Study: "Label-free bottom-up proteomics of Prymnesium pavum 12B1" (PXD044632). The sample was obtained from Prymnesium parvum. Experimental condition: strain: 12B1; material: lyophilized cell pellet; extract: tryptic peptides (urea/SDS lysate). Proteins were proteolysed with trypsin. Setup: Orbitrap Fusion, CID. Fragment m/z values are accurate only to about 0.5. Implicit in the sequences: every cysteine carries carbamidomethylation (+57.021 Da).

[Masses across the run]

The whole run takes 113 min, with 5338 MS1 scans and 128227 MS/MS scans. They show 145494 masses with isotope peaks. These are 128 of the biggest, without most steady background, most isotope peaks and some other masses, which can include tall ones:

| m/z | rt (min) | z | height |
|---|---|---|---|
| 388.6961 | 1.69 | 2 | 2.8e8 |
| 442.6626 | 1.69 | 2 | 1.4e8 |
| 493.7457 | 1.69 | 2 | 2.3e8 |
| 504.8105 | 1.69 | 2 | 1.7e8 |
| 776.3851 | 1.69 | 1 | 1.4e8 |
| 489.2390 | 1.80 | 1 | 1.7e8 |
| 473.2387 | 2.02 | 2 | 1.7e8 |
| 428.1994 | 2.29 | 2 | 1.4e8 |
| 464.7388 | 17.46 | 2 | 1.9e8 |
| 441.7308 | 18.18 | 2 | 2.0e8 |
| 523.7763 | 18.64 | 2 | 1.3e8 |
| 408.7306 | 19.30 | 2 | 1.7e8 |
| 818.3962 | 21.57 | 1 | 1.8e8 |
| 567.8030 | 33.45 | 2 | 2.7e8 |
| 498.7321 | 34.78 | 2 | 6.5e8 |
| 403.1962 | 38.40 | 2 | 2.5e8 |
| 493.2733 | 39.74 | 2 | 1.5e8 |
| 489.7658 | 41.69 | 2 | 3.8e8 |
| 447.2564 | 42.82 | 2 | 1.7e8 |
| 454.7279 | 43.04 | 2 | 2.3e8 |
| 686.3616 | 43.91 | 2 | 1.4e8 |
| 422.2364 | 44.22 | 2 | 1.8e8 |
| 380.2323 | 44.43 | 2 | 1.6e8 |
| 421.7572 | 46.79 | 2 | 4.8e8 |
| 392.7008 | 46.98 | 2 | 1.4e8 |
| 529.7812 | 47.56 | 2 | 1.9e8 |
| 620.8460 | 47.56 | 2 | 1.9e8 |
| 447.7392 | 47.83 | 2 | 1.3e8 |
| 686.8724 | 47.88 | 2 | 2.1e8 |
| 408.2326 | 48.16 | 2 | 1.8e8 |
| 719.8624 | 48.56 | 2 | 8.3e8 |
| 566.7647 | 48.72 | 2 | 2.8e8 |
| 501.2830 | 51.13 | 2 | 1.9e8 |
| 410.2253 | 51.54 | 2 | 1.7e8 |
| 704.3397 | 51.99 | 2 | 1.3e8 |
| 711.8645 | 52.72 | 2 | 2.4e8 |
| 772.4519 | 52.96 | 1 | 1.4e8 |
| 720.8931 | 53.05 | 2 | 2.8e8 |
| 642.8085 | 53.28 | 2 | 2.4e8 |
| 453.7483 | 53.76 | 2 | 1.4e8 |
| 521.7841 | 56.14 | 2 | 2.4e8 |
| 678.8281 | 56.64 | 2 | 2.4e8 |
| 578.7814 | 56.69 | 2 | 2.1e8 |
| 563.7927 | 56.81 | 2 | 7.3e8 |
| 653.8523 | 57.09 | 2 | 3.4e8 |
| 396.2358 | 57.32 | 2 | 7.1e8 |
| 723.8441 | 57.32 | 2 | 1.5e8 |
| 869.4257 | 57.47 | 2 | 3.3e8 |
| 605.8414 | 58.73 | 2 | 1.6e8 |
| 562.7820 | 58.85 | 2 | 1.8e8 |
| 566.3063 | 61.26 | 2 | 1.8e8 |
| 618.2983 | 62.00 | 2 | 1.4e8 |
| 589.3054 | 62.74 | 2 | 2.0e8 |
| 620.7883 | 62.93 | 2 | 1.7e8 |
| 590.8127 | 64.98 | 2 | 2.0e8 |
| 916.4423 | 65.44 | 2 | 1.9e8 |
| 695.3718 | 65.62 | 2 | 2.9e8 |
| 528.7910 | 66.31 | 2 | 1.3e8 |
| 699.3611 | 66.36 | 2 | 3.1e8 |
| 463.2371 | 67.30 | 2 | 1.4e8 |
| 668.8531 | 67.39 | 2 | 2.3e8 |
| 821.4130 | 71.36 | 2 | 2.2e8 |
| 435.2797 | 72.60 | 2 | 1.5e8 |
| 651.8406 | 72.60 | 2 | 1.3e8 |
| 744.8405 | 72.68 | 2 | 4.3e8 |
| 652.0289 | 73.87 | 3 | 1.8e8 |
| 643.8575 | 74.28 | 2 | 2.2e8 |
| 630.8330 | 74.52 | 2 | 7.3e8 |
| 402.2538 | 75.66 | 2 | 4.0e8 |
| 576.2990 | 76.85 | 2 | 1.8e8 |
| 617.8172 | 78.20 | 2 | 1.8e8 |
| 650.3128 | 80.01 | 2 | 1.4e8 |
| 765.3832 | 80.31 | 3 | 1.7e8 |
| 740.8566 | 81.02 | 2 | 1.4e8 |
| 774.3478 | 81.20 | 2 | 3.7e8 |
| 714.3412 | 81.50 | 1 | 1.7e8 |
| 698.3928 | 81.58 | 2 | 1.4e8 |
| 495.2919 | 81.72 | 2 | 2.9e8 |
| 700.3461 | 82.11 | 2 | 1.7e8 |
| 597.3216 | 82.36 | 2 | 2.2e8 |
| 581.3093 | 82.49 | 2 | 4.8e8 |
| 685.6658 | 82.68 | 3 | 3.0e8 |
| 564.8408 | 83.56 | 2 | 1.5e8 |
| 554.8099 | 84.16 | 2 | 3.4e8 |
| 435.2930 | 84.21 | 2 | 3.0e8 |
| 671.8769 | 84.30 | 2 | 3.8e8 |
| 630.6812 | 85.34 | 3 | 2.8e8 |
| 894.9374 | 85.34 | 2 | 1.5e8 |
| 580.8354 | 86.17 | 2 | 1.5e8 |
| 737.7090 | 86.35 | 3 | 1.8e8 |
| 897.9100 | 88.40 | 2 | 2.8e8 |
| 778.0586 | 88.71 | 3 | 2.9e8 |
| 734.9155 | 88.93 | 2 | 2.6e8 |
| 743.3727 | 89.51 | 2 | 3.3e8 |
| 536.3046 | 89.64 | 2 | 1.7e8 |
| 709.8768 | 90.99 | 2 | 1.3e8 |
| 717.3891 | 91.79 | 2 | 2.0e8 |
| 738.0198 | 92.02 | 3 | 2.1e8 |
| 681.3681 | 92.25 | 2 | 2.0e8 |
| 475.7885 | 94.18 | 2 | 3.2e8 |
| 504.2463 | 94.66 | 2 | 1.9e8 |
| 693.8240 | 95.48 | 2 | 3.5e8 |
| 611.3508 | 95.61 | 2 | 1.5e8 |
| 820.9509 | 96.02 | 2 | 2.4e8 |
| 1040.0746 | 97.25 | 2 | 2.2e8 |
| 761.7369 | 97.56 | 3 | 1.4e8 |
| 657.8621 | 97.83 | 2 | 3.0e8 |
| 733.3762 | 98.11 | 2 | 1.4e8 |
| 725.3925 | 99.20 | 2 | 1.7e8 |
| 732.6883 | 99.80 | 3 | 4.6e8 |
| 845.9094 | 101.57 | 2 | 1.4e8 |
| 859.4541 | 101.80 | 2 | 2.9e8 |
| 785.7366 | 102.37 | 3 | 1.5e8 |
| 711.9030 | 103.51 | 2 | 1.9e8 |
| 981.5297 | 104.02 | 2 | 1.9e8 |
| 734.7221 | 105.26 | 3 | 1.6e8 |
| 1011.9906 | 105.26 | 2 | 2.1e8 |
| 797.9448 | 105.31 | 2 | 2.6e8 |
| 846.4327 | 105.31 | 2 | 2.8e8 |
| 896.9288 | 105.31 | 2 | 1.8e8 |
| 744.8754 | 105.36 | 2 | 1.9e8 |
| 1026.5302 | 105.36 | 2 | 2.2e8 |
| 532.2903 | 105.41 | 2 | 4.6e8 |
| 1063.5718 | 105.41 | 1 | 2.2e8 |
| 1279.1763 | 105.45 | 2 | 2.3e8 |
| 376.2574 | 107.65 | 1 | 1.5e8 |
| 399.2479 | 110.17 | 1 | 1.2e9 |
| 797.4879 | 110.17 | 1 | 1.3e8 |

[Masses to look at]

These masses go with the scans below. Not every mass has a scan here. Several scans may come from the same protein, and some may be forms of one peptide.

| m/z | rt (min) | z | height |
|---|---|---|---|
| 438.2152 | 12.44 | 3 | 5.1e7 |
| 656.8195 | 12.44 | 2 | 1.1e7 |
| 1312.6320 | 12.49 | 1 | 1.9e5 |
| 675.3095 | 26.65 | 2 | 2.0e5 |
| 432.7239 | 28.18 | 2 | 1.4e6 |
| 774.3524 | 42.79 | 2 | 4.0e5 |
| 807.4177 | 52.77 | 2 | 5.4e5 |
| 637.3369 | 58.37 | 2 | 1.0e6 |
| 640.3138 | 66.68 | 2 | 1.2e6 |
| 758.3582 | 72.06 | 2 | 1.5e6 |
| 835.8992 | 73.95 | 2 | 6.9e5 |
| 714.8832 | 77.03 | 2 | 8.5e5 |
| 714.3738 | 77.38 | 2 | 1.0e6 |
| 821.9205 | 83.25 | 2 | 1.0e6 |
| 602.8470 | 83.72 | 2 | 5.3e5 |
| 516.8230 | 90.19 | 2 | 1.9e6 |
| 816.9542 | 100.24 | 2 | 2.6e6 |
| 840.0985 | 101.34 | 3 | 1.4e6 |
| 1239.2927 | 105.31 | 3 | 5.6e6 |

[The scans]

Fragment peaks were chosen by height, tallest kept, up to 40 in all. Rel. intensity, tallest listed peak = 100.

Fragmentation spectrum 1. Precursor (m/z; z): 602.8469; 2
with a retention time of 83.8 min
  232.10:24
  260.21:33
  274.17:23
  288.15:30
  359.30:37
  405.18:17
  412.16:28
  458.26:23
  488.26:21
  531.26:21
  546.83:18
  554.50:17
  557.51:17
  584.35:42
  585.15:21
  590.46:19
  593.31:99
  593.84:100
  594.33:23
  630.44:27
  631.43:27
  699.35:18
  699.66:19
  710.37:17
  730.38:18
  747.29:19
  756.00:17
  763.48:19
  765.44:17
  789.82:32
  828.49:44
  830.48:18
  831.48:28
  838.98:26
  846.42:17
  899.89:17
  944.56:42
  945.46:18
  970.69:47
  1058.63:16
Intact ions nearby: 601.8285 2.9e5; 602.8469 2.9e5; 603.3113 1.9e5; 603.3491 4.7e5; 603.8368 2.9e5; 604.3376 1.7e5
Best hit: FSAAEQLVVLK
Posterior probability: 0.99
From: Polycystin domain-containing protein (AB1Y20_013341, A0AB34IKE0)
Matched peaks:
593.84 prec-H2O^2+
970.69 y(9)
828.49 y(7)
359.30 y(3)
260.21 y(2)
288.15 b(3)-H2O
458.26 y(4)
488.26 b(5)-H2O
699.66 y(6)
747.29 b(7)
730.38 b(7)-NH3
554.50 y(5)-NH3
846.42 b(8)
1058.63 b(10)

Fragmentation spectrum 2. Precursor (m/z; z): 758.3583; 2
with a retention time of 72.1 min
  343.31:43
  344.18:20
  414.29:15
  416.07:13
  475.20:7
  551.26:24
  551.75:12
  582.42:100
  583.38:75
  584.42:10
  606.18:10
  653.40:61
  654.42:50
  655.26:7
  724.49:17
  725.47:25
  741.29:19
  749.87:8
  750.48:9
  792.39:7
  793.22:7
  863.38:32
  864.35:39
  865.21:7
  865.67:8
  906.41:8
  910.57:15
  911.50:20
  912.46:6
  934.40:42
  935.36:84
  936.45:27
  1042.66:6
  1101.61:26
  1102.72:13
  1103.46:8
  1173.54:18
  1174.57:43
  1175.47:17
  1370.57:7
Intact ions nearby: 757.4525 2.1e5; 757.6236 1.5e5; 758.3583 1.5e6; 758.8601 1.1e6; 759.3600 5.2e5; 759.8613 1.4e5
Best hit: DVEMMDAAAPAAPVK
Posterior probability: 0.99
From: AAA+ ATPase domain-containing protein (AB1Y20_002990, A0AB34JB45)
Matched peaks:
582.42 y(6)
653.40 y(7)
343.31 y(3)
934.40 b(9)
863.38 b(8)
344.18 b(3)
1173.54 b(12)
724.49 y(8)
414.29 y(4)
910.57 y(10)
606.18 b(5)
906.41 a(9)
792.39 b(7)
475.20 b(4)

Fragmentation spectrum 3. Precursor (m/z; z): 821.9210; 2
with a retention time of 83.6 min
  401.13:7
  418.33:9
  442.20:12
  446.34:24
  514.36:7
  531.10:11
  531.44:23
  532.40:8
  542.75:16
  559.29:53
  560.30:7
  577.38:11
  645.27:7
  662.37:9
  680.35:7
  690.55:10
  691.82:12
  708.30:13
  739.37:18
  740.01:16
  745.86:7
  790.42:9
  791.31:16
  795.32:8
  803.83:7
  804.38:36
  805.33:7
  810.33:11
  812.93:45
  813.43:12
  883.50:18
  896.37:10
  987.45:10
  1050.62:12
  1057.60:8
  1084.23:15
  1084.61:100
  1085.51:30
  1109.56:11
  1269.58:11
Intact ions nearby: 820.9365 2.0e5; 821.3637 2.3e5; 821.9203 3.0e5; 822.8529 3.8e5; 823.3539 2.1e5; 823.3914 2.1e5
Best hit: LFIGGAPPGTDEEALR
Posterior probability: 0.90
From: Uncharacterized protein (AB1Y20_013799, A0AB34IDZ1)
Matched peaks:
1084.61 y(10)
559.29 b(6)
812.93 prec-H2O^2+
1085.51 y(10) M+1
531.44 a(6)
883.50 a(10)
542.75 y(10)^2+
691.82 y(14)^2+
1269.58 y(13)
810.33 b(9)
987.45 y(9)
560.30 b(6) M+1

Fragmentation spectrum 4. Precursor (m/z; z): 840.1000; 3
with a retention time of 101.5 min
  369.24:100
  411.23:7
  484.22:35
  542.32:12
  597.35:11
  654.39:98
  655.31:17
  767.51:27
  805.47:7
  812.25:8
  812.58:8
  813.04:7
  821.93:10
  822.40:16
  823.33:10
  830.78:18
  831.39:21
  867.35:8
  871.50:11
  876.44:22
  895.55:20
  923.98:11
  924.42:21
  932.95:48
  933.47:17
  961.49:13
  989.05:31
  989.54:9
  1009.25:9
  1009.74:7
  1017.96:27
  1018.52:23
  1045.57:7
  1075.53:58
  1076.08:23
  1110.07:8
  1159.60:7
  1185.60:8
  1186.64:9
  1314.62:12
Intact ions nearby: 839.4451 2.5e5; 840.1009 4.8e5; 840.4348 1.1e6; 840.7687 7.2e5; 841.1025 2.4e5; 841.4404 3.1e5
Best hit: EAVELPLTHNDLYQQIGIDPPR
Posterior probability: 0.99
From: AAA+ ATPase domain-containing protein (AB1Y20_002990, A0AB34JB45)
Matched peaks:
369.24 y(3)
654.39 y(6)
1075.53 b(19)^2+
932.95 b(16)^2+
484.22 y(4)
989.05 y(17)^2+
767.51 y(7)
1017.96 b(18)^2+
876.44 b(15)^2+
895.55 y(8)
655.31 y(6) M+1
961.49 b(17)^2+
542.32 b(5)
923.98 b(16)-H2O^2+
597.35 y(5)
1186.64 y(10)
1009.25 b(18)-H2O^2+
812.25 b(14)^2+
1110.07 y(19)^2+
1159.60 y(20)^2+
411.23 b(4)-H2O
1045.57 y(18)^2+

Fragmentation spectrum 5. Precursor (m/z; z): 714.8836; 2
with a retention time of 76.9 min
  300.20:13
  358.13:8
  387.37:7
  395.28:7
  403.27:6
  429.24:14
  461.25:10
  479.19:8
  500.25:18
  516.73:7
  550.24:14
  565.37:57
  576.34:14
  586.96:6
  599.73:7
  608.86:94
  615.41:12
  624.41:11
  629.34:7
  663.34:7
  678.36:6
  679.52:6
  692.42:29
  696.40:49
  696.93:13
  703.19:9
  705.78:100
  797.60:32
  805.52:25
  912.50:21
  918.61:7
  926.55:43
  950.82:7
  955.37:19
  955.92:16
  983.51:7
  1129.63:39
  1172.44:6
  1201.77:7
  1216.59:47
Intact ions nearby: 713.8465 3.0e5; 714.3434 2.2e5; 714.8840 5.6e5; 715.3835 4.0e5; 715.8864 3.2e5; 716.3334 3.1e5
Best hit: LVSPNLIEDTATR
Posterior probability: 0.99
From: Polycystin domain-containing protein (AB1Y20_013341, A0AB34IKE0)
Matched peaks:
705.78 prec-H2O^2+
608.86 y(11)^2+
565.37 y(10)^2+
1216.59 y(11)
1129.63 y(10)
692.42 y(6)
805.52 y(7)
300.20 b(3)
624.41 b(6)
516.73 y(9)^2+
918.61 y(8)
403.27 y(7)^2+

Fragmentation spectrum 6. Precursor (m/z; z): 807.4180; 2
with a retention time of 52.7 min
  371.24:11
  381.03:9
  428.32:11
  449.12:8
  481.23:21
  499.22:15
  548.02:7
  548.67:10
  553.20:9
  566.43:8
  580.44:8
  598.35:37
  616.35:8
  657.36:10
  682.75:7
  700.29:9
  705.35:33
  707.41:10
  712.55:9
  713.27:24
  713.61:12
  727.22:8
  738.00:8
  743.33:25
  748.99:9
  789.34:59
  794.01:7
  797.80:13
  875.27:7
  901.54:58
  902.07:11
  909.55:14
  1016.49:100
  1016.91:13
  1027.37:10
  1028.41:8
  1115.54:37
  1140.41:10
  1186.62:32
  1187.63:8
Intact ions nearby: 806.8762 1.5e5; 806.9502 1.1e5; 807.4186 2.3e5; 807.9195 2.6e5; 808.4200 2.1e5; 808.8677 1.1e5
Best hit: EAQVAVDPVPTTTASK
Posterior probability: 0.90
From: Polycystin domain-containing protein (AB1Y20_013341, A0AB34IKE0)
Matched peaks:
1016.49 y(10)
901.54 y(9)
1115.54 y(11)
598.35 b(6)
705.35 y(7)
1186.62 y(12)
713.27 b(7)
481.23 b(5)-H2O
499.22 b(5)
909.55 b(9)
428.32 b(4)
707.41 y(14)^2+
1187.63 y(12) M+1
580.44 b(6)-H2O

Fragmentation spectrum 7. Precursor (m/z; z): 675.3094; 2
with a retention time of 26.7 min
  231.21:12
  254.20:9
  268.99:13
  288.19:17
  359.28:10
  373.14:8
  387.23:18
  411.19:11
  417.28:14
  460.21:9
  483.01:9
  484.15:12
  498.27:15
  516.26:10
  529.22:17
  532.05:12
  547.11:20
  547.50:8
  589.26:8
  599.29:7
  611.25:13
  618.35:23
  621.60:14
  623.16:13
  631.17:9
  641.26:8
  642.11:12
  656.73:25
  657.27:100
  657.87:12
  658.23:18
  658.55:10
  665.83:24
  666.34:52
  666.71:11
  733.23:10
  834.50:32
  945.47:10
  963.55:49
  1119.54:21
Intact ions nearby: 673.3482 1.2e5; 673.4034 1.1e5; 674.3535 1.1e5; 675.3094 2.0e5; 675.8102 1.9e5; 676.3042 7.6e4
Best hit: TEGVETDASSTPR
Posterior probability: 0.99
From: Uncharacterized protein (AB1Y20_013937, A0AB34IFW1)
Matched peaks:
666.34 prec-H2O^2+
963.55 y(9)
834.50 y(8)
618.35 y(6)
1119.54 y(11)
387.23 b(4)
288.19 b(3)
529.22 y(5)-H2O
498.27 b(5)-H2O
532.05 y(10)^2+
231.21 b(2)
359.28 a(4)
516.26 b(5)
945.47 y(9)-H2O
460.21 y(4)
254.20 y(2)-H2O
589.26 a(6)
373.14 y(3)
599.29 b(6)-H2O

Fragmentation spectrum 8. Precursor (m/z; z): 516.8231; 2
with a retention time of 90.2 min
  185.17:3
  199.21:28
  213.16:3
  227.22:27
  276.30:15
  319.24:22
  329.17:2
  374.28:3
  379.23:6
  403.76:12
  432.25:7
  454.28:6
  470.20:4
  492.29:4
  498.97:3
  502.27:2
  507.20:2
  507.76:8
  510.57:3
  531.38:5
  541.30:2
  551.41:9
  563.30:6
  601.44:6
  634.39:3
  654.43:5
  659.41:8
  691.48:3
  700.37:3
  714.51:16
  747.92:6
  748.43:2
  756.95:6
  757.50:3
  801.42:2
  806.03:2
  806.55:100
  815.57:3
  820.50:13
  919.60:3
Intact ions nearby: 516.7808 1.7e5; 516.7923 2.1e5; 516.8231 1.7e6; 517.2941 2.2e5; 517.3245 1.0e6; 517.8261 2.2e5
Best hit: LIFQVLTAK
Posterior probability: 0.99
From: AAA+ ATPase domain-containing protein (AB1Y20_002990, A0AB34JB45)
Matched peaks:
806.55 y(7)
199.21 a(2)
227.22 b(2)
319.24 y(3)
714.51 b(6)
403.76 y(7)^2+
659.41 y(6)
432.25 y(4)
601.44 b(5)
531.38 y(5)
374.28 b(3)
815.57 b(7)
919.60 y(8)
502.27 b(4)

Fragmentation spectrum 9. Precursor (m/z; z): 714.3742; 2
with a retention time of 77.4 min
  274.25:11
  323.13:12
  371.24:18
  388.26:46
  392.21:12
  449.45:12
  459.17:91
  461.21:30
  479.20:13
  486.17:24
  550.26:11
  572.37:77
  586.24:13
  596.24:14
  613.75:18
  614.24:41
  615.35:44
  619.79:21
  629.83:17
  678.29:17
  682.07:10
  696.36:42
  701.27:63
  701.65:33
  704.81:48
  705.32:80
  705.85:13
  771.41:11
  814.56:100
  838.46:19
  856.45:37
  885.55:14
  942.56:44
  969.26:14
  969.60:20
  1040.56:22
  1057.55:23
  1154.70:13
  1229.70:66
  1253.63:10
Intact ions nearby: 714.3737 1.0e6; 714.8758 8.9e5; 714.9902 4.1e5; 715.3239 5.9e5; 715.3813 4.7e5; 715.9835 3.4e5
Best hit: VVGDDGALEIANVR
Posterior probability: 0.99
From: Polycystin domain-containing protein (AB1Y20_013341, A0AB34IKE0)
Matched peaks:
814.56 y(7)
459.17 y(4)
705.32 prec-H2O^2+
572.37 y(5)
1229.70 y(12)
701.27 y(6)
388.26 y(3)
942.56 y(9)
615.35 y(12)^2+
614.24 b(7)
856.45 b(9)
486.17 b(5)
1057.55 y(10)
1040.56 b(11)
969.60 b(10)
838.46 b(9)-H2O
371.24 b(4)
885.55 y(8)
596.24 b(7)-H2O
1154.70 b(12) or y(11)-H2O
274.25 y(2)
1253.63 b(13)

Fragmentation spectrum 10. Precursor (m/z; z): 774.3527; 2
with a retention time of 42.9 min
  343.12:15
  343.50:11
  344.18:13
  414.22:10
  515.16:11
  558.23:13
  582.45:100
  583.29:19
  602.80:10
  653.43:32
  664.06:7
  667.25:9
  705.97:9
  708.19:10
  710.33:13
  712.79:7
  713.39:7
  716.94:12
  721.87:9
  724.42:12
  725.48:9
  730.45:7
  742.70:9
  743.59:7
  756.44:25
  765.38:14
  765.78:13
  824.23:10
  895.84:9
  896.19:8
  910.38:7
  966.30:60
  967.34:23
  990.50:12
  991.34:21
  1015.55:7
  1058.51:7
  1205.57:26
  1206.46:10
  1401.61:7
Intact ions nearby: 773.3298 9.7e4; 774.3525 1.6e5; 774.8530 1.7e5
Relative to scan 2, this peptide measures about 31.99 Da heavier. The peaks in common include that scan's y(3), y(4), y(6), y(7), y(8) and y(10). Moved by the same mass: that scan's b(7) to 824.23, b(9) to 966.30, b(12) to 1205.57.
Best hit: DVEM(+15.99)M(+15.99)DAAAPAAPVK
Posterior probability: 0.99
From: AAA+ ATPase domain-containing protein (AB1Y20_002990, A0AB34JB45)
Matched peaks:
582.45 y(6)
966.30 b(9)
653.43 y(7)
1205.57 b(12)
967.34 b(9) M+1
583.29 y(6) M+1
343.12 y(3)
765.38 prec-H2O^2+
716.94 y(14)^2+
724.42 y(8)
414.22 y(4)
602.80 y(12)^2+
824.23 b(7)
1206.46 b(12) M+1
667.25 y(13)^2+
910.38 y(10)
1401.61 b(14)

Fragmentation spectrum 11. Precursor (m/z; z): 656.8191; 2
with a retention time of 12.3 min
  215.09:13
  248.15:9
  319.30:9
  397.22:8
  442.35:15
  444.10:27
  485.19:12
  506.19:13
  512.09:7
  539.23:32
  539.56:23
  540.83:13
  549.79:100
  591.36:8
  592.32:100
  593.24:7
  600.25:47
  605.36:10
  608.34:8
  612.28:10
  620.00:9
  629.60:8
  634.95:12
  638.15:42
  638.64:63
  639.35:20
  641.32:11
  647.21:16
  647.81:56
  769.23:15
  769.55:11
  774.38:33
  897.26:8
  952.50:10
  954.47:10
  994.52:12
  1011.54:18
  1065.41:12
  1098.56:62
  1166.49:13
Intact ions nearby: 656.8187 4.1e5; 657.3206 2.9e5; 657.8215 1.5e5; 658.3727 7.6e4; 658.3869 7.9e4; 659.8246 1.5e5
Best hit: ITSGGKDDGYATK
Posterior probability: 0.99
From: PS II complex 12 kDa extrinsic protein (AB1Y20_004426, A0AB34IW75)
Matched peaks:
549.79 y(11)^2+
1098.56 y(11)
647.81 prec-H2O^2+
600.25 y(12)^2+
774.38 b(8)
539.23 y(5)
1011.54 y(10)
769.23 y(7)
1166.49 b(12)
540.83 y(11)-H2O^2+
506.19 y(10)^2+
215.09 b(2)
1065.41 b(11)
994.52 b(10)
641.32 b(7)-H2O
954.47 y(9)
248.15 y(2)
319.30 y(3)
897.26 y(8)
591.36 y(12)-H2O^2+

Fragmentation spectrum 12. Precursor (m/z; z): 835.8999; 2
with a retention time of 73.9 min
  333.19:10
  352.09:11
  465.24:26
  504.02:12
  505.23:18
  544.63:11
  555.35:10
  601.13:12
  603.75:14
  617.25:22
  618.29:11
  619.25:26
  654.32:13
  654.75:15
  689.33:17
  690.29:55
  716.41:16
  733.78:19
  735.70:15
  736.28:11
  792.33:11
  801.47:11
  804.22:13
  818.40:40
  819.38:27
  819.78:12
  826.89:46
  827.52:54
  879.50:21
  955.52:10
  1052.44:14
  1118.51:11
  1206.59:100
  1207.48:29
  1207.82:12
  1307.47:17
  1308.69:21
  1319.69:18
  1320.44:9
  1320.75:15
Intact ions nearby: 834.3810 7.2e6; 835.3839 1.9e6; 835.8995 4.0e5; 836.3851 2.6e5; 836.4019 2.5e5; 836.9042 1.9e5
Best hit: SLYTPTEYVQENAR
Posterior probability: 0.99
From: Nucleic acid-binding protein asmtl (AB1Y20_006874, A0AB34IZ88)
Matched peaks:
1206.59 y(10)
826.89 prec-H2O^2+
1207.48 y(10) M+1
465.24 b(4)
617.25 y(5)
879.50 y(7)
505.23 y(8)^2+
716.41 y(6)
603.75 y(10)^2+
654.32 y(11)^2+
618.29 y(5) M+1
792.33 b(7)
955.52 b(8)
555.35 y(9)^2+

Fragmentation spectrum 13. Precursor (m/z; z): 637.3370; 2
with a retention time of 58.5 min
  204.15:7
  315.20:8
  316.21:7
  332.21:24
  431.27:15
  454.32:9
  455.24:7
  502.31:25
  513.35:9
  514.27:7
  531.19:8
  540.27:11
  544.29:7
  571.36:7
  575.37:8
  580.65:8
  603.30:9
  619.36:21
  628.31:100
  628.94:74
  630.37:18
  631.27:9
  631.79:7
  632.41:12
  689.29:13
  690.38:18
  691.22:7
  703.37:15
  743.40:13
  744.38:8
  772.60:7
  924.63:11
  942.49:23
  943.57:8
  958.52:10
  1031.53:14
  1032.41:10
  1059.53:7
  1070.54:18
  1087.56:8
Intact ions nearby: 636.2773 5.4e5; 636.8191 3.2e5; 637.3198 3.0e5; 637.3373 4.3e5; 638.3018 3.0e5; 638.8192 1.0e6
Best hit: SVESQLQAVQGK
Posterior probability: 0.99
From: Polycystin domain-containing protein (AB1Y20_013341, A0AB34IKE0)
Matched peaks:
628.31 prec-H2O^2+
502.31 y(5)
332.21 y(3)
942.49 b(9)
630.37 y(6)
1070.54 b(10)
431.27 y(4)
743.40 y(7)
958.52 y(9)
513.35 b(5)-H2O
631.27 y(6) M+1
531.19 b(5)
1087.56 y(10)
943.57 b(9) M+1
315.20 y(3)-NH3
544.29 y(10)^2+
204.15 y(2)

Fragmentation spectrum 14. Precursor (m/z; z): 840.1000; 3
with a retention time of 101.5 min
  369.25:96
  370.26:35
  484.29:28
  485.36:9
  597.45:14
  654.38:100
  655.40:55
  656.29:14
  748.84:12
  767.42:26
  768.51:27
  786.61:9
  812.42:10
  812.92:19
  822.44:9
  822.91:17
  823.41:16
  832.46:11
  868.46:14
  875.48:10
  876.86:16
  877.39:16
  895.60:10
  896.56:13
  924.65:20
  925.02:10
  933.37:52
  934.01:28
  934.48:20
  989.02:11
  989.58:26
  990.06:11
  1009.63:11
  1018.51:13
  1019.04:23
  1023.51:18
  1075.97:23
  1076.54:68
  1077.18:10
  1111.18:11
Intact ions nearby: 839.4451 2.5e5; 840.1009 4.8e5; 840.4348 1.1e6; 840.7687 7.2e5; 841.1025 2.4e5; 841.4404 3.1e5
Same precursor as scan 4 and at about the same time. Shared peaks include scan 4's b(16)^2+, y(3), y(4), y(5), y(6), y(7), y(8) and y(17)^2+.
Best hit: EAVELPLTHNDLYQQIGIDPPR
Posterior probability: 0.90
From: AAA+ ATPase domain-containing protein (AB1Y20_002990, A0AB34JB45)
Matched peaks:
654.38 y(6)
369.25 y(3)
655.40 y(6) M+1
933.37 b(16)^2+
370.26 y(3) M+1
484.29 y(4)
767.42 y(7)
1023.51 y(9)
597.45 y(5)
1018.51 b(18)^2+
989.02 y(17)^2+
812.42 b(14)^2+
895.60 y(8)
485.36 y(4) M+1

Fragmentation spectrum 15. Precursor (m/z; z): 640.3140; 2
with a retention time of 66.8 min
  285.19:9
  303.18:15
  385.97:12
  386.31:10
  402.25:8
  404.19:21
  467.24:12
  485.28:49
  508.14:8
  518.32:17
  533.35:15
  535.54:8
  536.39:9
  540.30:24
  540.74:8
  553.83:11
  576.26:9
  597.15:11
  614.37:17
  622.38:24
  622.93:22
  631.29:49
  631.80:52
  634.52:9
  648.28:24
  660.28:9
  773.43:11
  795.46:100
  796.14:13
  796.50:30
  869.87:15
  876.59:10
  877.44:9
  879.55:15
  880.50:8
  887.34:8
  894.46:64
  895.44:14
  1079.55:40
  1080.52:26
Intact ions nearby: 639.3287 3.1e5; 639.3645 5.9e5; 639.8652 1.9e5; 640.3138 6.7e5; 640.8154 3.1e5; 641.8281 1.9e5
Best hit: SIGQVFDETGAR
Posterior probability: 0.99
From: Polycystin domain-containing protein (AB1Y20_013341, A0AB34IKE0)
Matched peaks:
795.46 y(7)
894.46 y(8)
631.80 prec-H2O^2+
485.28 b(5)
1079.55 y(10)
1080.52 y(10) M+1
648.28 y(6)
540.30 y(10)^2+
404.19 y(4)
614.37 b(6)-H2O
533.35 y(5)
303.18 y(3)
895.44 y(8) M+1
467.24 b(5)-H2O
386.31 b(4)
285.19 y(3)-H2O

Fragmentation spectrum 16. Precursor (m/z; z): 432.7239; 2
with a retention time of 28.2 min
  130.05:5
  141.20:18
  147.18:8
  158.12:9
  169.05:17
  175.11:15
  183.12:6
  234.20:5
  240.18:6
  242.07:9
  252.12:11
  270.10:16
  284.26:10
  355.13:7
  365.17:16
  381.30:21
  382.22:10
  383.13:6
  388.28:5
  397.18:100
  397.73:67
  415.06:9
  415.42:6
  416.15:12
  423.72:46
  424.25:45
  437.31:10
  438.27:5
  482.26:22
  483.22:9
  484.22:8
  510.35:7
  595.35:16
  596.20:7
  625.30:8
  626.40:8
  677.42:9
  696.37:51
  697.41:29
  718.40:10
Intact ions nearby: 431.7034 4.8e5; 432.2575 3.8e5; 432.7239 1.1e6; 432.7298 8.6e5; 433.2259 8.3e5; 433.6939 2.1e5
Best hit: APADLYSK
Posterior probability: 0.99
From: AAA+ ATPase domain-containing protein (AB1Y20_002990, A0AB34JB45)
Matched peaks:
397.18 y(3)
696.37 y(6)
423.72 prec-H2O^2+
697.41 y(6) M+1
141.20 a(2)
169.05 b(2)
718.40 b(7)
147.18 y(1)
625.30 y(5)
355.13 b(4)
510.35 y(4)
240.18 b(3)
234.20 y(2)
130.05 y(1)-NH3
388.28 y(7)-H2O^2+

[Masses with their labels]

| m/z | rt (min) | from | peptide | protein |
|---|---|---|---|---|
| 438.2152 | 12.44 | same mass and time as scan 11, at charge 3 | ITSGGKDDGYATK | PS II complex 12 kDa extrinsic protein (A0AB34IW75) |
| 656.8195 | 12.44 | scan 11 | ITSGGKDDGYATK | PS II complex 12 kDa extrinsic protein (A0AB34IW75) |
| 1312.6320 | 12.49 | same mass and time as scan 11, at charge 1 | ITSGGKDDGYATK | PS II complex 12 kDa extrinsic protein (A0AB34IW75) |
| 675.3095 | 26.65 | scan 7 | TEGVETDASSTPR | Uncharacterized protein (A0AB34IFW1) |
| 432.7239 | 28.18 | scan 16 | APADLYSK | AAA+ ATPase domain-containing protein (A0AB34JB45) |
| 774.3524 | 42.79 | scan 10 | DVEM(+15.99)M(+15.99)DAAAPAAPVK | AAA+ ATPase domain-containing protein (A0AB34JB45) |
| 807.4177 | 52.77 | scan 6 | EAQVAVDPVPTTTASK | Polycystin domain-containing protein (A0AB34IKE0) |
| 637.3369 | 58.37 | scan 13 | SVESQLQAVQGK | Polycystin domain-containing protein (A0AB34IKE0) |
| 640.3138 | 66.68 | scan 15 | SIGQVFDETGAR | Polycystin domain-containing protein (A0AB34IKE0) |
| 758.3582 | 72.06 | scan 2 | DVEMMDAAAPAAPVK | AAA+ ATPase domain-containing protein (A0AB34JB45) |
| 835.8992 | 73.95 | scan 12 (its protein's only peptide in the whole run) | SLYTPTEYVQENAR | Nucleic acid-binding protein asmtl (A0AB34IZ88) (rests on one peptide) |
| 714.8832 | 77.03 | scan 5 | LVSPNLIEDTATR | Polycystin domain-containing protein (A0AB34IKE0) |
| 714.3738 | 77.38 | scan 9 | VVGDDGALEIANVR | Polycystin domain-containing protein (A0AB34IKE0) |
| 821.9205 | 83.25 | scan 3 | LFIGGAPPGTDEEALR | Uncharacterized protein (A0AB34IDZ1) |
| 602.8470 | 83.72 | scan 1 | FSAAEQLVVLK | Polycystin domain-containing protein (A0AB34IKE0) |
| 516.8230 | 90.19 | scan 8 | LIFQVLTAK | AAA+ ATPase domain-containing protein (A0AB34JB45) |
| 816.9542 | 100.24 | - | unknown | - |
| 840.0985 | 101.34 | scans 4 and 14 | EAVELPLTHNDLYQQIGIDPPR | AAA+ ATPase domain-containing protein (A0AB34JB45) |
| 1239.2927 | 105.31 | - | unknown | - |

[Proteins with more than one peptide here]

- Scans 1, 5, 6, 9, 13 and 15: 6 peptides of Polycystin domain-containing protein (AB1Y20_013341, A0AB34IKE0). These scans cover residues 452-463, 501-512, 627-640, 873-885, 1312-1322 and 1511-1526 of its 1542 residues.
- Scans 2, 4, 8, 10, 14 and 16: 4 peptides of AAA+ ATPase domain-containing protein (AB1Y20_002990, A0AB34JB45). These scans cover residues 16-38, 174-195 and 338-346 of its 413 residues.